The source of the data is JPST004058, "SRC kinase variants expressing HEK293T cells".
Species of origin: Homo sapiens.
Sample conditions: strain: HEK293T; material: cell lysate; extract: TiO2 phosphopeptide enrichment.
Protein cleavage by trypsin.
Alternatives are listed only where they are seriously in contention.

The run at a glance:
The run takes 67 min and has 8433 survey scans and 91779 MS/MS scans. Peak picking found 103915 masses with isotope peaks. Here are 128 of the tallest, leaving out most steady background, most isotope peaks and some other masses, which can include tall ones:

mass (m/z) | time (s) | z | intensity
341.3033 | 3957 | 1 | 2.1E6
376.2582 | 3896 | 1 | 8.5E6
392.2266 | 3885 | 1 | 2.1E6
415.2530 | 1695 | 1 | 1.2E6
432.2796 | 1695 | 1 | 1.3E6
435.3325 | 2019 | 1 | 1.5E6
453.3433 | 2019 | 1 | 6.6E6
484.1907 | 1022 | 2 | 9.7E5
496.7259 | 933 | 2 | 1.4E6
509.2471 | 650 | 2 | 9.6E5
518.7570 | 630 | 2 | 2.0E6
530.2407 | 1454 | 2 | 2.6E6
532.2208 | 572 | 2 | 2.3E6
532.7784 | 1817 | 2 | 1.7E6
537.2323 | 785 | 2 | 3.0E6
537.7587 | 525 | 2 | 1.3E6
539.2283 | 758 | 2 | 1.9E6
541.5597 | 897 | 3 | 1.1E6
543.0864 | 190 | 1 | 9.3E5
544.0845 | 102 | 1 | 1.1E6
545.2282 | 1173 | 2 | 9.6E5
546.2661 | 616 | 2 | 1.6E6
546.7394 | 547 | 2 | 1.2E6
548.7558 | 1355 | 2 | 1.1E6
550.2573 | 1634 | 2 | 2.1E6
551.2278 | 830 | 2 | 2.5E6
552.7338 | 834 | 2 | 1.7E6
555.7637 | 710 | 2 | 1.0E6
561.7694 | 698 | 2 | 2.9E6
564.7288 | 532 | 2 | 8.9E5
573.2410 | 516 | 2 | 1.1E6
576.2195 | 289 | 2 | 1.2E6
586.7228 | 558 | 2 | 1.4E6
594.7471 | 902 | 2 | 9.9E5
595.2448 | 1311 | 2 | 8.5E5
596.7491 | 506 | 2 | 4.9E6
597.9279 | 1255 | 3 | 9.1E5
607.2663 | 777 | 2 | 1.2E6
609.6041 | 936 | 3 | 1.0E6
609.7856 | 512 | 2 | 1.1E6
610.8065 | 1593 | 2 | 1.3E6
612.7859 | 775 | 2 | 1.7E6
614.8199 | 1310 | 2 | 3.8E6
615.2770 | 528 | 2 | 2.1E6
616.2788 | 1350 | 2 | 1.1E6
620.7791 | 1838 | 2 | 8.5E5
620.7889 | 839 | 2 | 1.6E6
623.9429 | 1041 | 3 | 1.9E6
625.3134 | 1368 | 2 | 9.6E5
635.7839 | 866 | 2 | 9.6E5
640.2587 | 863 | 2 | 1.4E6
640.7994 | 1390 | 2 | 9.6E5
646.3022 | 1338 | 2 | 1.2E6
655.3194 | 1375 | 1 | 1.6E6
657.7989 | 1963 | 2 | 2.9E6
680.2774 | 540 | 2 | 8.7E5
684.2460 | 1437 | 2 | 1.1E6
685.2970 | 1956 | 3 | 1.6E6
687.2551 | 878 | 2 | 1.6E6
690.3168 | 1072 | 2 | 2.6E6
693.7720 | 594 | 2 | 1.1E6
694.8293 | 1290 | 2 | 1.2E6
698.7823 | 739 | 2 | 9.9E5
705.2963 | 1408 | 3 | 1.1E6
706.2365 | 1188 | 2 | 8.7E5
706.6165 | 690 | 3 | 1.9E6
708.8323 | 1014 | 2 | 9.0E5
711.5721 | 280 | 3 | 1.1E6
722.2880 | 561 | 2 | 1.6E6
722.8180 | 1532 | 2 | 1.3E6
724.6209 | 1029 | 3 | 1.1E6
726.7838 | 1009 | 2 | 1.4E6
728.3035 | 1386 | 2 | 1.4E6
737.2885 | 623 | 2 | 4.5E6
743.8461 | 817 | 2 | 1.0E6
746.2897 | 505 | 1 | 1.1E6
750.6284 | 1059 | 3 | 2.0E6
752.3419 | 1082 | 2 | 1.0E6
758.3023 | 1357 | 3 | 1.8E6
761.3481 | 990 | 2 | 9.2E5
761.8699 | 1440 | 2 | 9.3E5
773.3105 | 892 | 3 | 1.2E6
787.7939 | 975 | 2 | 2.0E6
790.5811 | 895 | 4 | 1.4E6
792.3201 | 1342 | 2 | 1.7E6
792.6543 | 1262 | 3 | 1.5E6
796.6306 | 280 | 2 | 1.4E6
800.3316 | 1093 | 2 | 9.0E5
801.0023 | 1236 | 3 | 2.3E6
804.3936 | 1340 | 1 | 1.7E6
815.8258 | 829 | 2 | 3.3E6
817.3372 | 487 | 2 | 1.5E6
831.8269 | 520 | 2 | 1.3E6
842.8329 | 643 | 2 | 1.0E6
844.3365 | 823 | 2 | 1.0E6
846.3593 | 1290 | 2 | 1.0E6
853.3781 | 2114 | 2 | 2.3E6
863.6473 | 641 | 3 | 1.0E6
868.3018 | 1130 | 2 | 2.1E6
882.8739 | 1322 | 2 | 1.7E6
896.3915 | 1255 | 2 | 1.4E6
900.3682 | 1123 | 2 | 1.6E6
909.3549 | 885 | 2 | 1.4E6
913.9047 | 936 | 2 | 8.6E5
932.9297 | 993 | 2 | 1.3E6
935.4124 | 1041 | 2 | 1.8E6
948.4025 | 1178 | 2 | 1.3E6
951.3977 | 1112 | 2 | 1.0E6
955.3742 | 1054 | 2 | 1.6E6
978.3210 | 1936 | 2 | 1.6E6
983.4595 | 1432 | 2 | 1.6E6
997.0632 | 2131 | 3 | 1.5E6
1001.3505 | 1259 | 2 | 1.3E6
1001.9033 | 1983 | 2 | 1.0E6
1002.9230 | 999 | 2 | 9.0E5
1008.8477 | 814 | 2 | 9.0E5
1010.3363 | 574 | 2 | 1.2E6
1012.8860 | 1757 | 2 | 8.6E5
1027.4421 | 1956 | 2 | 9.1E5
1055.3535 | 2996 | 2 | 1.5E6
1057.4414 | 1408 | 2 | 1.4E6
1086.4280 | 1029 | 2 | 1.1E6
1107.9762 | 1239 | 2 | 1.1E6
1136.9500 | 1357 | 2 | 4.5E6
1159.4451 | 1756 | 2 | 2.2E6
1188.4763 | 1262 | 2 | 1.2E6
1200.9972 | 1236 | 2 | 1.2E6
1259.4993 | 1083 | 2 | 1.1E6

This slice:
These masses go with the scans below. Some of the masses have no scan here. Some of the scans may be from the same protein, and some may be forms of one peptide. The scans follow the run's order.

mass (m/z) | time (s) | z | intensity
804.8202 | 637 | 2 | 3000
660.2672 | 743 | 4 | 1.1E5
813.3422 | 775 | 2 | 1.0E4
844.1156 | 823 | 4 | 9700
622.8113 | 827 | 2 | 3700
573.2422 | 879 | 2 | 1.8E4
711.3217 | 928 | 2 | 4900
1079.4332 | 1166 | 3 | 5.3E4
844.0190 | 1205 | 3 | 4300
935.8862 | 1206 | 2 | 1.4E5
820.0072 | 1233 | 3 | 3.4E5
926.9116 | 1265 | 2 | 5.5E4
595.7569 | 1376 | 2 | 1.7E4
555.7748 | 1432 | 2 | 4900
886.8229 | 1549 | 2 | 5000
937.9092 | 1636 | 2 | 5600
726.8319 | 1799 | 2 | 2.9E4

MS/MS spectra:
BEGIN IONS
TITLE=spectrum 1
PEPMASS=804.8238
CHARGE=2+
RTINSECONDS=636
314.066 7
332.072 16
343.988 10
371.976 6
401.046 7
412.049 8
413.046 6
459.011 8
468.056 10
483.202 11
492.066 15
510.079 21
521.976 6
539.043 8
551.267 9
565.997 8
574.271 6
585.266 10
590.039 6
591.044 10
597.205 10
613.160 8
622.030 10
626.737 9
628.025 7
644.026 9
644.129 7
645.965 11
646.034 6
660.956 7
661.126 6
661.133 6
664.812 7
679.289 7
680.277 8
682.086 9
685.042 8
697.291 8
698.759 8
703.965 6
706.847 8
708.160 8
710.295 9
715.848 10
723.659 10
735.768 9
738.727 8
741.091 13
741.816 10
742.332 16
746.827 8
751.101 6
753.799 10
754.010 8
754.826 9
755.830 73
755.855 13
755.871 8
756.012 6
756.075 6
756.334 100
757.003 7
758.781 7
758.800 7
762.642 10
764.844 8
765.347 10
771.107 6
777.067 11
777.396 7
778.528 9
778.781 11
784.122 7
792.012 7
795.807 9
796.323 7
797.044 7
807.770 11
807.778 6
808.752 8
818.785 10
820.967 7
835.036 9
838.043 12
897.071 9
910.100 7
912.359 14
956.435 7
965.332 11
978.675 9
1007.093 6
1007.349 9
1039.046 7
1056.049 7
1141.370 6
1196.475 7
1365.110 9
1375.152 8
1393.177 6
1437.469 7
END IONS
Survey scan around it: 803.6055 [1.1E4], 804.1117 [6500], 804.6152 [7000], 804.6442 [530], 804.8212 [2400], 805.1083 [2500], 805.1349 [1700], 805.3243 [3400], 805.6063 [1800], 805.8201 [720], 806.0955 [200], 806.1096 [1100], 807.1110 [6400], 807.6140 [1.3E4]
Peptide call: GRS[Phospho]TDSEVSQS[Phospho]PAK (unlikely); GRST[Phospho]DSEVSQS[Phospho]PAK (unlikely); GRS[Phospho]TDSEVS[Phospho]QSPAK (unlikely); GRSTDS[Phospho]EVSQS[Phospho]PAK (unlikely)
Protein: CCR4-NOT transcription complex subunit 3 (CNOT3, O75175), if the peptide is right
Annotation (top candidate): 597.21 (b5), 679.29 (y6-18), 680.28 (y6-17), 697.29 (y6), 755.83 (parent-98^2), 795.81 (parent-18^2), 912.36 (b8), 1196.48 (b11-98)

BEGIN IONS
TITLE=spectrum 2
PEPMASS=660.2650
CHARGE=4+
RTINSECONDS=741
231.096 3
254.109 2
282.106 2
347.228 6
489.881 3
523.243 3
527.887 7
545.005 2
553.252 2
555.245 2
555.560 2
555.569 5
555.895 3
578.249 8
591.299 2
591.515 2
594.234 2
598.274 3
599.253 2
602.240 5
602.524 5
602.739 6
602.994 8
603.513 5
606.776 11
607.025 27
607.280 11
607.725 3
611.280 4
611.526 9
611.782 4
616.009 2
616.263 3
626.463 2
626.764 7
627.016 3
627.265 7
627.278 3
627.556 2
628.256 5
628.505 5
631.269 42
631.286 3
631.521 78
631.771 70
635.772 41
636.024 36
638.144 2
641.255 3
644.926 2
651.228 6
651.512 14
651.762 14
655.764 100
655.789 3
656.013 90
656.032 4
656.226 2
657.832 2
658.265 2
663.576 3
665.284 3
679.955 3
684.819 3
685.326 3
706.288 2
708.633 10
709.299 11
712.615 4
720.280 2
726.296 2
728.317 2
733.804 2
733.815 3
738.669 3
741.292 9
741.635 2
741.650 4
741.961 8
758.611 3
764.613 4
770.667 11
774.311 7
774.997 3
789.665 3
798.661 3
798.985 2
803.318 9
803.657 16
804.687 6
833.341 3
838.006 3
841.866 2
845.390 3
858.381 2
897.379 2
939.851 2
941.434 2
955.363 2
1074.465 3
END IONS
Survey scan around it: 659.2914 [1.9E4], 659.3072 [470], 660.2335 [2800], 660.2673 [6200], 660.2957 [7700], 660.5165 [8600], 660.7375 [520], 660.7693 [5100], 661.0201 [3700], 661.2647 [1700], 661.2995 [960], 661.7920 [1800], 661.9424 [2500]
Peptide call: ETS[Phospho]VSKEDTDHEEKAS[Phospho]NEDVTK (possible); ETSVS[Phospho]KEDTDHEEKAS[Phospho]NEDVTK (unlikely); ET[Phospho]SVSKEDTDHEEKAS[Phospho]NEDVTK (unlikely)
Protein: PC4 and SFRS1-interacting protein (PSIP1, O75475)
Annotation (top candidate): 231.10 (b2), 347.23 (y3), 527.89 (y13^3), 591.30 (y5), 635.77 (parent-98^4), 636.02 (parent-98^4 iso1), 655.76 (parent-18^4), 656.01 (parent-17^4), 665.28 (y11^2), 684.82 (y12-98^2), 685.33 (y12-98^2 iso1), 733.82 (y12^2), 764.61 (b19^3), 803.32 (y20^3), 803.66 (y20^3 iso1), 833.34 (y14-17^2), 845.39 (y8-98), 858.38 (b8-98), 955.36 (y16-17^2), 1074.47 (b10-98)

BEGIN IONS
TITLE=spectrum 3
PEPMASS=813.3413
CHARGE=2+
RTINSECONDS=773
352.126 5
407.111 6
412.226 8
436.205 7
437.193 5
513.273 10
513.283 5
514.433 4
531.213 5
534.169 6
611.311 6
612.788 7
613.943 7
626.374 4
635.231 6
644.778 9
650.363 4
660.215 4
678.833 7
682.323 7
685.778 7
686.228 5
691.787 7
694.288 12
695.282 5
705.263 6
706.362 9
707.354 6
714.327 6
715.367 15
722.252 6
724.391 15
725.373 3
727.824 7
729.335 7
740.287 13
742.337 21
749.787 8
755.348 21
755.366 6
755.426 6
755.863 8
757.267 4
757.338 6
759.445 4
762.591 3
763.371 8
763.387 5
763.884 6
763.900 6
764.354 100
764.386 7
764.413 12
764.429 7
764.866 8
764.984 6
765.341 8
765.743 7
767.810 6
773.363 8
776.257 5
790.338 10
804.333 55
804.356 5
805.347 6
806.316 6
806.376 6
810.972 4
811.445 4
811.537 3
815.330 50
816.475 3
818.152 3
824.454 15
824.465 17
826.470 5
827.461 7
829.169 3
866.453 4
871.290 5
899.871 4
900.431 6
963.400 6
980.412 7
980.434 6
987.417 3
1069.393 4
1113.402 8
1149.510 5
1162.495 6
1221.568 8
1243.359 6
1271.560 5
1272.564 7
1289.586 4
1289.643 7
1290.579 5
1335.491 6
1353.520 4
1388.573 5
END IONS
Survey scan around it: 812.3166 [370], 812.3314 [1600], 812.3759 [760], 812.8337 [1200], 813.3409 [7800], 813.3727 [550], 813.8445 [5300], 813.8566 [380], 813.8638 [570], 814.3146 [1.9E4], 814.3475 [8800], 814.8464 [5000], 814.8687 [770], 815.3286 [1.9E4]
Peptide call: THS[Phospho]AGTS[Phospho]PTITHQK (possible); THS[Phospho]AGT[Phospho]SPTITHQK (unlikely); T[Phospho]HSAGTS[Phospho]PTITHQK (unlikely); T[Phospho]HSAGT[Phospho]SPTITHQK (unlikely)
Protein: Insulin receptor substrate 1 (IRS1, P35568)
Annotation (top candidate): 412.23 (y3), 513.28 (y4), 534.17 (b5), 626.37 (y5), 685.78 (y12-17^2), 694.29 (y12^2), 740.29 (b13^2), 764.35 (parent-98^2), 804.33 (parent-18^2), 824.47 (y7), 1113.40 (b10), 1149.51 (y10), 1289.59 (y12-98), 1290.58 (y12-98 iso1)

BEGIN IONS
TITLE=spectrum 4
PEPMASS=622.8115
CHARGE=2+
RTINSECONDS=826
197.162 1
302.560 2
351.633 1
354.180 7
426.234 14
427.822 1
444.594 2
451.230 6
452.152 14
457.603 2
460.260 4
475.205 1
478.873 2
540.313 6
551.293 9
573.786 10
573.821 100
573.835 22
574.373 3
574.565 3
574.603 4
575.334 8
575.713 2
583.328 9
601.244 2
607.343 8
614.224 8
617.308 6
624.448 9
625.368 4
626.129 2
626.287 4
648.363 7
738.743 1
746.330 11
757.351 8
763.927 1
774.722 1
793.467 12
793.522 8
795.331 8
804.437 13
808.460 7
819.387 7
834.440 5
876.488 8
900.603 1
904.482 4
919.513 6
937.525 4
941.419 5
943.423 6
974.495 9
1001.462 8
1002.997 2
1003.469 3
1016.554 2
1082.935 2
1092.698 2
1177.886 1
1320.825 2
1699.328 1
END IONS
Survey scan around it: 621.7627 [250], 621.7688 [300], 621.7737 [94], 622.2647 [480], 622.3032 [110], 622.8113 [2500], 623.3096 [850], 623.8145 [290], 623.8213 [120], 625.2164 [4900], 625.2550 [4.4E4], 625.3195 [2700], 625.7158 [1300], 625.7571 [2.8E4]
Peptide call: no peptide assigned

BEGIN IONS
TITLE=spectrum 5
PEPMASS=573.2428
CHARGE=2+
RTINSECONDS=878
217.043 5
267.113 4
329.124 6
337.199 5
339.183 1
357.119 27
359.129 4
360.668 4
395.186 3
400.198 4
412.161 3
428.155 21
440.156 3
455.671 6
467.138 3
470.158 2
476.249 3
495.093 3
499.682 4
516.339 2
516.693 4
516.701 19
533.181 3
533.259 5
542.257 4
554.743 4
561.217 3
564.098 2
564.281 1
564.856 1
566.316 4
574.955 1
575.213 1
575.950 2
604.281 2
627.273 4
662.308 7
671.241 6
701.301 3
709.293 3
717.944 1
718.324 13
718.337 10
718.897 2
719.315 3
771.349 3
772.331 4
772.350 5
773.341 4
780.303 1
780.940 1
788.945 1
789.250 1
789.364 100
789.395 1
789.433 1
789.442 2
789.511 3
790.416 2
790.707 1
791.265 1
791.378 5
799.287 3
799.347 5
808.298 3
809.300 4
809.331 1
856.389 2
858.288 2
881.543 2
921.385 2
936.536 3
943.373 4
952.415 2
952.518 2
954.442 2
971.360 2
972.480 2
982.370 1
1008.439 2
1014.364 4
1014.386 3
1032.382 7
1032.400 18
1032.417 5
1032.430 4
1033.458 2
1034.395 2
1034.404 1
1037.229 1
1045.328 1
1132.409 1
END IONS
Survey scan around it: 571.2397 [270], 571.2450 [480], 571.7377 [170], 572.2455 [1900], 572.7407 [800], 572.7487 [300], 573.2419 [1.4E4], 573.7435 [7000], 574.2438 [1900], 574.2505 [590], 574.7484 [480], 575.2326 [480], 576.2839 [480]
Peptide call: IY[Phospho]AGGEHYR (confident)
Protein: Zinc finger protein 195 (ZNF195, O14628)
Annotation: 329.12 (a2), 357.12 (b2), 395.19 (y7^2), 428.16 (b3), 516.70 (y8^2), 604.28 (y4), 671.24 (b6), 701.30 (y6-17), 718.32 (y6), 771.35 (y7-18), 772.33 (y7-17), 780.30 (a7), 789.36 (y7), 808.30 (b7), 943.37 (a8), 971.36 (b8), 1014.39 (y8-18), 1032.40 (y8)

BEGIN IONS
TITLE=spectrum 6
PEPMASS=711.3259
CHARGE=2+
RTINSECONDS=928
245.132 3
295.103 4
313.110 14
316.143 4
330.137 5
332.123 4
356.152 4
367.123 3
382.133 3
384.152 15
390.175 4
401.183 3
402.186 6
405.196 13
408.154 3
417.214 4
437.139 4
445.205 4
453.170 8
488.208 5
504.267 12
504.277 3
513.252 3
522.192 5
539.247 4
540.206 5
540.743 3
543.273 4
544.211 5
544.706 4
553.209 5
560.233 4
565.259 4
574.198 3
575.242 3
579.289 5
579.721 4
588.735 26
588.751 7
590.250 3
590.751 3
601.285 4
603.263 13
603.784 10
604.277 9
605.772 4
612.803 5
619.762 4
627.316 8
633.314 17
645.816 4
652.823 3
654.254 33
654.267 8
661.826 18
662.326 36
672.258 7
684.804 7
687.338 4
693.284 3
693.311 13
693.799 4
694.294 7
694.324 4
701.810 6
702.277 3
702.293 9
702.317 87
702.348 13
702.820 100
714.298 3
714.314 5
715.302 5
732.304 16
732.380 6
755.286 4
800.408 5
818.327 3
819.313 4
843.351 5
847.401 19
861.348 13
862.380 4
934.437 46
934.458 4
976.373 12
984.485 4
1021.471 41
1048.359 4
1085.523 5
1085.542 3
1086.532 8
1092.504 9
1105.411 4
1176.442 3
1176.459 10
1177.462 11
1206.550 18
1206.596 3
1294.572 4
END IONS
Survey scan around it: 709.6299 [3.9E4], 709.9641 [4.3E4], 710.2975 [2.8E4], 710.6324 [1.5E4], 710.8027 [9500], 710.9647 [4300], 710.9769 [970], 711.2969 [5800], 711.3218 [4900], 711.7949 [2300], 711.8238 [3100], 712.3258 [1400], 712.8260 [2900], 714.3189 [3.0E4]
Peptide call: QSNASSDVEVEEK (confident)
Protein: PC4 and SFRS1-interacting protein (PSIP1, O75475)
Annotation: 313.11 (b3-17), 330.14 (b3), 384.15 (b4-17), 401.18 (b4), 405.20 (y3), 488.21 (b5), 504.27 (y4), 575.24 (b6), 603.78 (y11^2), 633.31 (y5), 672.26 (b7-18), 702.32 (parent-18^2), 702.82 (parent-17^2), 732.38 (y6), 847.40 (y7), 934.44 (y8), 1021.47 (y9), 1092.50 (y10), 1206.55 (y11)

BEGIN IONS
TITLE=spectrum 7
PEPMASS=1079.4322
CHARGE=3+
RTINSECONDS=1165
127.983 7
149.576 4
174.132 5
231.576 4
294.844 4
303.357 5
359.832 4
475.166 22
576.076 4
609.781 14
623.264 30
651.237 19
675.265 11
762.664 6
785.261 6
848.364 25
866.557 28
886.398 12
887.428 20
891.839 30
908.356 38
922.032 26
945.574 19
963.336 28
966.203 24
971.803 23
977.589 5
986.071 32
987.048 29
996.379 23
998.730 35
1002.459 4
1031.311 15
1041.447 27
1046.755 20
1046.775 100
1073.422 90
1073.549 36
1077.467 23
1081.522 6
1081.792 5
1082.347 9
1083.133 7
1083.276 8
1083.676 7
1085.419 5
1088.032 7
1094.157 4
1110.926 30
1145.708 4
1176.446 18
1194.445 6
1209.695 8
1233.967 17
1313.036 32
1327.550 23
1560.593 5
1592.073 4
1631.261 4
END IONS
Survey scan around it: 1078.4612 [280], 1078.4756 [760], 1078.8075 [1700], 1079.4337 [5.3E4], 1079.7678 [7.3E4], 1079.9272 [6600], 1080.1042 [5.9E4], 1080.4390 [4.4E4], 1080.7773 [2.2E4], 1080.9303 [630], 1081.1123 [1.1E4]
Peptide call: ELVGDTGSQEGDHEPSGS[Phospho]ETEEDTSSSPHR (unlikely); ELVGDTGSQEGDHEPS[Phospho]GSETEEDTSSSPHR (unlikely); ELVGDTGSQEGDHEPSGSET[Phospho]EEDTSSSPHR (unlikely)
Protein: Small integral membrane protein 13 (SMIM13, P0DJ93), if the peptide is right
Annotation (top candidate): 475.17 (internal TEED), 623.26 (y11^2), 848.36 (b17^2), 886.40 (y8), 887.43 (b9), 891.84 (y16^2), 996.38 (b19^2), 1046.78 (parent-98^3), 1073.42 (parent-18^3), 1110.93 (y20^2), 1313.04 (y25-98^2)

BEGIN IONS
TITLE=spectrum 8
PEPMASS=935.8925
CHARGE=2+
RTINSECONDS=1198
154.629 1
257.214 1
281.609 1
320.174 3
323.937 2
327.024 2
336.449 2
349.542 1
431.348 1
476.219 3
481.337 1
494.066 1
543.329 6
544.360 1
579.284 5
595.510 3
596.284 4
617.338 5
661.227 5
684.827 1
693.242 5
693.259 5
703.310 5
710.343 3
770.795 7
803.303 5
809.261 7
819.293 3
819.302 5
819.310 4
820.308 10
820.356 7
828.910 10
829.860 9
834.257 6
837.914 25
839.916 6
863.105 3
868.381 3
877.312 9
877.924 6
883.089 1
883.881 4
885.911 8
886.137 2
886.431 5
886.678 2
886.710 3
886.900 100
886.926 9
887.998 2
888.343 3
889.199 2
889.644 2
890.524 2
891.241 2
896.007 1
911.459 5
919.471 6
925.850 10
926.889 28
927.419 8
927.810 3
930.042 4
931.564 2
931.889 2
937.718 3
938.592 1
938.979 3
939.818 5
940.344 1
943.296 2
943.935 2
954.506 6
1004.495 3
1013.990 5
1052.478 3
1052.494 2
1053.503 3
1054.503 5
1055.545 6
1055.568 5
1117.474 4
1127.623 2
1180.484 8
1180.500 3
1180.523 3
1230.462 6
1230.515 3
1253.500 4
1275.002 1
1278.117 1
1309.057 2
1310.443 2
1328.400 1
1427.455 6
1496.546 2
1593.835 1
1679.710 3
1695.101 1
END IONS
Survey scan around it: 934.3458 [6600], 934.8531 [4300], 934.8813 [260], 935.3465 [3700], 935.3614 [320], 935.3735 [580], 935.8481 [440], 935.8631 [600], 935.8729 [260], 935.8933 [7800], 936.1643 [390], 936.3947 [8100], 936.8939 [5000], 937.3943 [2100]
Peptide call: RYS[Phospho]SSGTPSSAS[Phospho]PALSR (unlikely); RYSS[Phospho]SGTPSSAS[Phospho]PALSR (unlikely); RYSSS[Phospho]GTPSSAS[Phospho]PALSR (unlikely); RYS[Phospho]SSGTPSS[Phospho]ASPALSR (unlikely)
Protein: Nuclear factor of activated T-cells, cytoplasmic 4 (NFATC4, Q14934), if the peptide is right
Annotation (top candidate): 320.17 (b2), 476.22 (b4-98), 543.33 (y5), 661.23 (b5), 819.30 (b7), 868.38 (y8), 886.90 (parent-98^2), 926.89 (parent-18^2), 954.51 (y10-98), 1052.48 (y10), 1055.55 (y11-98), 1230.46 (b12-98), 1310.44 (b12-18), 1496.55 (b14)

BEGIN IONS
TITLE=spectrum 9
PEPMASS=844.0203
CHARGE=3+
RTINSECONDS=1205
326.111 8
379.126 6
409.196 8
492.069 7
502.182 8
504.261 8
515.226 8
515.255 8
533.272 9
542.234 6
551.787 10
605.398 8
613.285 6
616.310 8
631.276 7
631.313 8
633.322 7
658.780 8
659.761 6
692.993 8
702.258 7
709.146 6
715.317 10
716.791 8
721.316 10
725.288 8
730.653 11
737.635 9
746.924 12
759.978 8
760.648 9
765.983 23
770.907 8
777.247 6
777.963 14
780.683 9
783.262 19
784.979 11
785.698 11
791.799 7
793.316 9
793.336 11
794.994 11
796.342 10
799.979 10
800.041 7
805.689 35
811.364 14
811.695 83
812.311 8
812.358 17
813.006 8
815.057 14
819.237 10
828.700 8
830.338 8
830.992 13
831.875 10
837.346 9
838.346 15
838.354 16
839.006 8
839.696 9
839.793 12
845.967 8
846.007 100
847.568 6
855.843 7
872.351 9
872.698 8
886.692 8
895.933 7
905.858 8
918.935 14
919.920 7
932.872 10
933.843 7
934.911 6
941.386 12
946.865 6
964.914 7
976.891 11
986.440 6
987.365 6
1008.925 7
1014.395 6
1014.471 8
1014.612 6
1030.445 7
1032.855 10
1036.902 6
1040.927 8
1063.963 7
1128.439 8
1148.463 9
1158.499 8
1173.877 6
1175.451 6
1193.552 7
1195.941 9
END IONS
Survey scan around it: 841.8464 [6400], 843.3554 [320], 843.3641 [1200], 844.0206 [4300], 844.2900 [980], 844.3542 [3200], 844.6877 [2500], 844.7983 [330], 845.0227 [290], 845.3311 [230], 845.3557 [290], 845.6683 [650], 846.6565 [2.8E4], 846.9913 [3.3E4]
Peptide call: FSSQQAATKQSNAS[Phospho]S[Phospho]DVEVEEK (unlikely); FSSQQAATKQS[Phospho]NASS[Phospho]DVEVEEK (unlikely); FSSQQAATKQS[Phospho]NAS[Phospho]SDVEVEEK (unlikely); FSSQQAAT[Phospho]KQSNASS[Phospho]DVEVEEK (unlikely)
Protein: PC4 and SFRS1-interacting protein (PSIP1, O75475)
Annotation (top candidate): 504.26 (y4), 631.28 (b6-18), 633.32 (y5), 765.98 (y20^3), 793.34 (b15-98^2), 794.99 (y21^3), 811.36 (parent-98^3), 838.35 (parent-17^3), 905.86 (y15^2), 932.87 (y16-17^2), 941.39 (y16^2), 964.91 (b18-98^2), 976.89 (y17^2), 1014.40 (y8), 1040.93 (y18^2), 1148.46 (y20^2)

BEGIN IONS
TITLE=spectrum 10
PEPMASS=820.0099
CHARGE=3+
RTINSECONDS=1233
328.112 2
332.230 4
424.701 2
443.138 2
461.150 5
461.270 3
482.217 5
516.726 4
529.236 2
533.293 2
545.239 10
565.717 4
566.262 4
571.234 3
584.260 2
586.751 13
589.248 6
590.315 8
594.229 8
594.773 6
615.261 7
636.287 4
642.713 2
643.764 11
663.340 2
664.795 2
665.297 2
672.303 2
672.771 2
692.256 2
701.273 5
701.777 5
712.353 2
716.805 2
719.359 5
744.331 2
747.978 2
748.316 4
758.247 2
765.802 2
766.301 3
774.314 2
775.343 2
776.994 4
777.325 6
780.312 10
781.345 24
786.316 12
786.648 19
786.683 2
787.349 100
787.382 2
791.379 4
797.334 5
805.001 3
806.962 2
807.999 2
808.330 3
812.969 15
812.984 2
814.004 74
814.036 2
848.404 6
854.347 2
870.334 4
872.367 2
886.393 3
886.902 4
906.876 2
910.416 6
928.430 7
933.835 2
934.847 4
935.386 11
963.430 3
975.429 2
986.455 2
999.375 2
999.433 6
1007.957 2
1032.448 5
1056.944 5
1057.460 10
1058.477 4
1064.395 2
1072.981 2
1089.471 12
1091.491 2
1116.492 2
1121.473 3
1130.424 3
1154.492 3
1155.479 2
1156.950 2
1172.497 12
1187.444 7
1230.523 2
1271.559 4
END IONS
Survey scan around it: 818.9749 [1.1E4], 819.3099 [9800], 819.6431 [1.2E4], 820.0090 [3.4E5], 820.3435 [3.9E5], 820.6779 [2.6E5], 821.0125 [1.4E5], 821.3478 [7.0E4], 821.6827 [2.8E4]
Peptide call: unassigned

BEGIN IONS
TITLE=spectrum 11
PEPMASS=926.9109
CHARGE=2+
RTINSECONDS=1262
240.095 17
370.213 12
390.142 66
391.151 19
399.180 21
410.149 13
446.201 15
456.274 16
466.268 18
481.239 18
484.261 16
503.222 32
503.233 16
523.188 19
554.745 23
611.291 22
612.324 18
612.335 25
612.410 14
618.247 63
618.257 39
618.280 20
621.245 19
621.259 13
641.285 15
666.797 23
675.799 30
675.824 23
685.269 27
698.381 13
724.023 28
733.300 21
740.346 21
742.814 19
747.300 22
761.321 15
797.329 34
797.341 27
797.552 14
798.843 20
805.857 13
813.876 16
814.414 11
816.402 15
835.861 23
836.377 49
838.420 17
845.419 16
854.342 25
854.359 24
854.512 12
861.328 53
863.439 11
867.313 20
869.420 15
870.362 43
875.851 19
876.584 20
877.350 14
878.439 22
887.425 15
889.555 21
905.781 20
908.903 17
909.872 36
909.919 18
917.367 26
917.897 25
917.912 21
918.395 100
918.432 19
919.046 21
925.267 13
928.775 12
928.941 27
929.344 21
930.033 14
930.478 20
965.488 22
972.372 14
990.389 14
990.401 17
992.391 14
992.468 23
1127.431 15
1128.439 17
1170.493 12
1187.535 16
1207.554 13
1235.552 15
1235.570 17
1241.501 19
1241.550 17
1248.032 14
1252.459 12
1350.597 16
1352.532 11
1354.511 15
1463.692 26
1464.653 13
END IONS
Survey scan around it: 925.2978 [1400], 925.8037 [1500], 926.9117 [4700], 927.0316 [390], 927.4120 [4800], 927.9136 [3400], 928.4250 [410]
Peptide call: IEQLQNHENEDIY[Phospho]K (confident)
Protein: Importin subunit alpha-3 (KPNA4, O00629)
Annotation: 390.14 (y2), 466.27 (b4-18), 503.22 (y3), 612.34 (b5), 618.26 (y4), 618.28 (b10^2), 621.25 (y9^2), 666.80 (b11-18^2), 675.80 (b11^2), 685.27 (y10^2), 733.30 (y11-17^2), 747.30 (y5), 797.33 (y12-17^2), 805.86 (y12^2), 845.42 (b7-18), 861.33 (y6), 863.44 (b7), 870.36 (y13^2), 917.90 (parent-18^2), 918.40 (parent-17^2), 972.37 (y7-18), 990.39 (y7), 992.47 (b8), 1127.43 (y8), 1128.44 (y8 iso1), 1235.57 (b10), 1241.50 (y9), 1350.60 (b11), 1352.53 (y10-17), 1463.69 (b12)

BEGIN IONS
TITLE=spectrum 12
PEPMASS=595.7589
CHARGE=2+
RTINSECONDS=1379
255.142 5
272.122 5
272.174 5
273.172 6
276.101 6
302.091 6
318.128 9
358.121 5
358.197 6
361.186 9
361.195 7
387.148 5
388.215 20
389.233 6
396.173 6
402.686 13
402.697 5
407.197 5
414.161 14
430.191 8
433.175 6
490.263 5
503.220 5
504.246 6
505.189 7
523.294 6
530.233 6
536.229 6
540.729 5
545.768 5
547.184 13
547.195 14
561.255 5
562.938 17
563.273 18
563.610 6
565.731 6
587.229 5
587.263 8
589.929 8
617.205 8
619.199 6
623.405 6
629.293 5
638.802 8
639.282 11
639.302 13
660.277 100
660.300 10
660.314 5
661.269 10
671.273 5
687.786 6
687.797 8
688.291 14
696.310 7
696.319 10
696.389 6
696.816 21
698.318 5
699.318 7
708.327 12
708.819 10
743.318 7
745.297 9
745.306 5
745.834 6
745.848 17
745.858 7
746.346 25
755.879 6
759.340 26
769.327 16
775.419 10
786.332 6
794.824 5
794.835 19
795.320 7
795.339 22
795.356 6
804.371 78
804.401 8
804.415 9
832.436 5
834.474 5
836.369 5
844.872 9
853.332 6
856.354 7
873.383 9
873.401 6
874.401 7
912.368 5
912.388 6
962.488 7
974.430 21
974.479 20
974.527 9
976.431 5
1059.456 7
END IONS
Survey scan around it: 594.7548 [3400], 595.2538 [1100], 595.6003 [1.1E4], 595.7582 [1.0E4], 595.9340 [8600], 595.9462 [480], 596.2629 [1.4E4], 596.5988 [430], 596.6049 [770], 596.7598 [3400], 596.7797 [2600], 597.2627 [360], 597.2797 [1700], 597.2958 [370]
Peptide call: TDTNVLY[Phospho]ER (confident)
Protein: Adenylate kinase isoenzyme 6 (AK6, Q9Y3D8)
Annotation: 318.13 (b3), 414.16 (b4-18), 536.23 (y8-18^2), 660.28 (y4), 759.34 (y5), 856.35 (y6-17), 873.38 (y6), 974.43 (y7)

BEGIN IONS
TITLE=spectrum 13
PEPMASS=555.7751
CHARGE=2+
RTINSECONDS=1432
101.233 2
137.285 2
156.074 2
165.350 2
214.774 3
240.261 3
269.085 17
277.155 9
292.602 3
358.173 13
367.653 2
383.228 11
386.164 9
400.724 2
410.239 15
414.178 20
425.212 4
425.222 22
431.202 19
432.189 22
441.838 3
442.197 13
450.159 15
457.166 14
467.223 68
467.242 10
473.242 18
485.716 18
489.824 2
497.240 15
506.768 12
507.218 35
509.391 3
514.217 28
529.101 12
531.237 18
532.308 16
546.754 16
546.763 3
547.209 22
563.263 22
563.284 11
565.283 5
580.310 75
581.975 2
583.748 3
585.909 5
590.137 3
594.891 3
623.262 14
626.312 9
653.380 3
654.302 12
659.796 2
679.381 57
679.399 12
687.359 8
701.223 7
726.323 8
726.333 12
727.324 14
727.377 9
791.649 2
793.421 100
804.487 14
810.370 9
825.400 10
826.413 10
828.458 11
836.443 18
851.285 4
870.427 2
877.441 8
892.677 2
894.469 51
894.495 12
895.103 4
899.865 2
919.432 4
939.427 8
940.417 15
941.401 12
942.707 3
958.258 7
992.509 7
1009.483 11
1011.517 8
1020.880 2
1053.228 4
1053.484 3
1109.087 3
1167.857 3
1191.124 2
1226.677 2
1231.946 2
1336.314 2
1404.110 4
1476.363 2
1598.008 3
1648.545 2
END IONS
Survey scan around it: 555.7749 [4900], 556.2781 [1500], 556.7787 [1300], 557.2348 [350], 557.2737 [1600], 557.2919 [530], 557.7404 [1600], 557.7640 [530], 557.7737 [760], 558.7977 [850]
Against scan 12, this peptide measures about 79.97 Da lighter. Shifted by that mass: scan 12's y4 to 580.31, y5 to 679.38, y6 to 793.42, y7 to 894.47.
Peptide call: TDTNVLYER (confident)
Protein: Adenylate kinase isoenzyme 6 (AK6, Q9Y3D8)
Annotation: 467.22 (y3), 514.22 (b5-17), 531.24 (b5), 546.76 (parent-18^2), 563.28 (y4-17), 580.31 (y4), 626.31 (b6-18), 679.38 (y5), 793.42 (y6), 877.44 (y7-17), 894.47 (y7), 1009.48 (y8)

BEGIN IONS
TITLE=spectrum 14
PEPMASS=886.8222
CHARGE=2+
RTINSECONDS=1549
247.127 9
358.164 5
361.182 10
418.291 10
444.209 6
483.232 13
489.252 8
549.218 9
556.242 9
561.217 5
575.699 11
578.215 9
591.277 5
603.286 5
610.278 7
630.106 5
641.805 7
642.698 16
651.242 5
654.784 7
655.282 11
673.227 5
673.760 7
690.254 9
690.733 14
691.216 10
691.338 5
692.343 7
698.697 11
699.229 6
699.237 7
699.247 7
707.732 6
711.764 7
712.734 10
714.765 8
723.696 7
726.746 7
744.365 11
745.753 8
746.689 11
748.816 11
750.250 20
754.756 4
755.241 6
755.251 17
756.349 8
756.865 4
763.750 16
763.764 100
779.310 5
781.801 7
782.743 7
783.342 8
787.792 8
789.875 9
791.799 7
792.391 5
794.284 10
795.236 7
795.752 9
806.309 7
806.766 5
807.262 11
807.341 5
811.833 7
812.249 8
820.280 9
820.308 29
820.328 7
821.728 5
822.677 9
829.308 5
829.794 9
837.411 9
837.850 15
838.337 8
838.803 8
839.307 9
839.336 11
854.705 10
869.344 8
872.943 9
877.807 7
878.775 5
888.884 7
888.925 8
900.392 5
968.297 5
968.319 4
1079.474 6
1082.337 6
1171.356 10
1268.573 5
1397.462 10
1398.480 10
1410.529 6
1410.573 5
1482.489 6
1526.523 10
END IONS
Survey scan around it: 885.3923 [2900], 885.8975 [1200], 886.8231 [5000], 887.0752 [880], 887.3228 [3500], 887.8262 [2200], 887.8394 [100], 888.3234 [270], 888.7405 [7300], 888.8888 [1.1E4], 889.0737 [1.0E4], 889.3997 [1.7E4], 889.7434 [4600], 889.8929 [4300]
Peptide call: NSATC[Carbamidomethyl]HS[Phospho]EDSDLEID (likely); NSAT[Phospho]C[Carbamidomethyl]HSEDSDLEID (unlikely); NS[Phospho]ATC[Carbamidomethyl]HSEDSDLEID (unlikely); NSATC[Carbamidomethyl]HSEDS[Phospho]DLEID (unlikely)
Protein: Phosducin-like protein (PDCL, Q13371)
Annotation (top candidate): 247.13 (y2), 358.16 (y3-18), 489.25 (y4), 642.70 (b11^2), 651.24 (y11-98^2), 690.73 (b12-17^2), 699.24 (b12^2), 714.77 (b13-98^2), 754.76 (b13-18^2), 755.24 (b13-17^2), 763.76 (b13^2), 820.31 (b14^2), 829.79 (y14^2), 877.81 (parent-18^2), 1082.34 (b9), 1397.46 (b12), 1482.49 (y12-18), 1526.52 (b13)

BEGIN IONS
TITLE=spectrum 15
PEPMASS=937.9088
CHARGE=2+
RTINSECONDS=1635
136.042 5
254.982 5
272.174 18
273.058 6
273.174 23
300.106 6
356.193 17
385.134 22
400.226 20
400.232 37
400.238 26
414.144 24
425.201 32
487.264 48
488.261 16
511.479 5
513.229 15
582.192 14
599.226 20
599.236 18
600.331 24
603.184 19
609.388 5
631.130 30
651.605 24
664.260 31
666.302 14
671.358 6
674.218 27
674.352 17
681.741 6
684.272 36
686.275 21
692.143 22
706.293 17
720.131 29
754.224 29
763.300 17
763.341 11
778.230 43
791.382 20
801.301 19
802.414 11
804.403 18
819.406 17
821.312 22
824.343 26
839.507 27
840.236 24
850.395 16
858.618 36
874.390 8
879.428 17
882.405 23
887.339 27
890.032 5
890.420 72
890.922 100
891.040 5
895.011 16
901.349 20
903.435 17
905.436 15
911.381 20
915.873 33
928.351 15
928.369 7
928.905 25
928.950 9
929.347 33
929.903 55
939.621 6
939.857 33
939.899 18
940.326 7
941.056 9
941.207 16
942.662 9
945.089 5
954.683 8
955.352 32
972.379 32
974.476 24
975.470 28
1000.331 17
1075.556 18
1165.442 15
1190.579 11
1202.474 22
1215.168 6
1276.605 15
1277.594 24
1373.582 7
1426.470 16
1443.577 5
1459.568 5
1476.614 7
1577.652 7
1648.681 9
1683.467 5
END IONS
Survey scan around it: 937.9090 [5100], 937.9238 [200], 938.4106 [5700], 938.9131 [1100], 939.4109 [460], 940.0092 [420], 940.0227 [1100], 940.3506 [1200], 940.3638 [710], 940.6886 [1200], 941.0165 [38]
Peptide call: LNAGY[Phospho]SNTATEWSQPR (confident)
Protein: WD repeat and HMG-box DNA-binding protein 1 (WDHD1, O75717)
Annotation: 272.17 (y2), 356.19 (b4), 400.23 (y3), 487.26 (y4), 582.19 (b5-17), 599.23 (b5), 824.34 (y14^2), 901.35 (b8), 903.44 (y7), 928.91 (parent-18^2), 955.35 (b9-17), 972.38 (b9), 974.48 (y8), 1202.47 (b11), 1276.61 (y11)

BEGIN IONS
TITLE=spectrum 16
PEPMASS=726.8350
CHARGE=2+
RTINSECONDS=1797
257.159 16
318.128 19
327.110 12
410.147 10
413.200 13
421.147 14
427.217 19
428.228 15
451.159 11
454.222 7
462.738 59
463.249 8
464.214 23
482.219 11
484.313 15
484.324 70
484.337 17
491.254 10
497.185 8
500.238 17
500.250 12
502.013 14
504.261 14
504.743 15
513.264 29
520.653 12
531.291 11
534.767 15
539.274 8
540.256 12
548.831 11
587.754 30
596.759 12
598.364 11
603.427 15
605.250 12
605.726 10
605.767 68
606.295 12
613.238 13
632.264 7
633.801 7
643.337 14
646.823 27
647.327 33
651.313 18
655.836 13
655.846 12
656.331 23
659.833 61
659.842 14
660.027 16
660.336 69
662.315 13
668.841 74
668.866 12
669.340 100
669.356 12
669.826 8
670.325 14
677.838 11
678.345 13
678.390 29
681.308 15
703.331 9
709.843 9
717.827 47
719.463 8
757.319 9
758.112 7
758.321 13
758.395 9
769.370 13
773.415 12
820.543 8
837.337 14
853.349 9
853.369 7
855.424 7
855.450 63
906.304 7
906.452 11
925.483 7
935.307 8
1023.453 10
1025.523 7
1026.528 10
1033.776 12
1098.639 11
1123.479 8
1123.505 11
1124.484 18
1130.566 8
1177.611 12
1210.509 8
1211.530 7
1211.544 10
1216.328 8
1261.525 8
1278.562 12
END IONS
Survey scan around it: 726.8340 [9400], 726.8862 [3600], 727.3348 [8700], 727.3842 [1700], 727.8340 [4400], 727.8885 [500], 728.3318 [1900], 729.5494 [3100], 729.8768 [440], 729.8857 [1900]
Peptide call: ELSTS[Phospho]PC[Carbamidomethyl]NPIVR (probable)
Protein: Zinc finger protein 106 (ZNF106, Q9H2Y7)
Annotation: 257.16 (y2-17), 413.20 (b4-18), 428.23 (y7^2), 462.74 (y8-98^2), 484.32 (y4), 500.24 (b5-98), 513.26 (y9-98^2), 596.76 (y10-18^2), 598.36 (y5), 605.77 (y10^2), 662.32 (y11^2), 677.84 (parent-98^2), 678.35 (parent-98^2 iso1), 717.83 (parent-18^2), 757.32 (b7-98), 758.40 (y6), 855.45 (y7), 1025.52 (y9-98), 1123.51 (y9), 1210.51 (y10), 1261.53 (b11-17), 1278.56 (b11)

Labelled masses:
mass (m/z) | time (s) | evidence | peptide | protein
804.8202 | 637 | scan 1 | GRS[Phospho]TDSEVSQS[Phospho]PAK (only a guess) | CNOT3, if the peptide is right
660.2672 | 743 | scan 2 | ETS[Phospho]VSKEDTDHEEKAS[Phospho]NEDVTK (site uncertain) | PSIP1
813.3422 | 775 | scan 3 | THS[Phospho]AGTS[Phospho]PTITHQK (site uncertain) | IRS1
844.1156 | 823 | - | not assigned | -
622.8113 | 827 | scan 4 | not assigned | -
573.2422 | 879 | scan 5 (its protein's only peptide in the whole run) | IY[Phospho]AGGEHYR | ZNF195 (rests on one peptide)
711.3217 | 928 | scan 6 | QSNASSDVEVEEK | PSIP1
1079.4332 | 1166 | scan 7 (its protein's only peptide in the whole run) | ELVGDTGSQEGDHEPSGS[Phospho]ETEEDTSSSPHR (only a guess) | SMIM13, if the peptide is right (rests on one peptide)
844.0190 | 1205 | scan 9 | FSSQQAATKQSNAS[Phospho]S[Phospho]DVEVEEK (site uncertain) | PSIP1
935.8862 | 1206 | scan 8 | RYS[Phospho]SSGTPSSAS[Phospho]PALSR (only a guess) | NFATC4, if the peptide is right
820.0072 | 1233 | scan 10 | not assigned | -
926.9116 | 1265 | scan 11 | IEQLQNHENEDIY[Phospho]K | KPNA4
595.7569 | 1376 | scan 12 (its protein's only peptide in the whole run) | TDTNVLY[Phospho]ER | AK6 (rests on one peptide)
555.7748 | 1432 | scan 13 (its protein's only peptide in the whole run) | TDTNVLYER | AK6 (rests on one peptide)
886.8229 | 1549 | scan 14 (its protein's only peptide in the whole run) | NSATC[Carbamidomethyl]HS[Phospho]EDSDLEID (site uncertain) | PDCL (rests on one peptide)
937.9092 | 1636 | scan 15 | LNAGY[Phospho]SNTATEWSQPR | WDHD1
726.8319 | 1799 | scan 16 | ELSTS[Phospho]PC[Carbamidomethyl]NPIVR | ZNF106

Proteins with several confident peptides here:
- Scans 2, 6 and 9: 3 peptides of PC4 and SFRS1-interacting protein (PSIP1, O75475). These scans cover residues 92-135 of its 530 residues.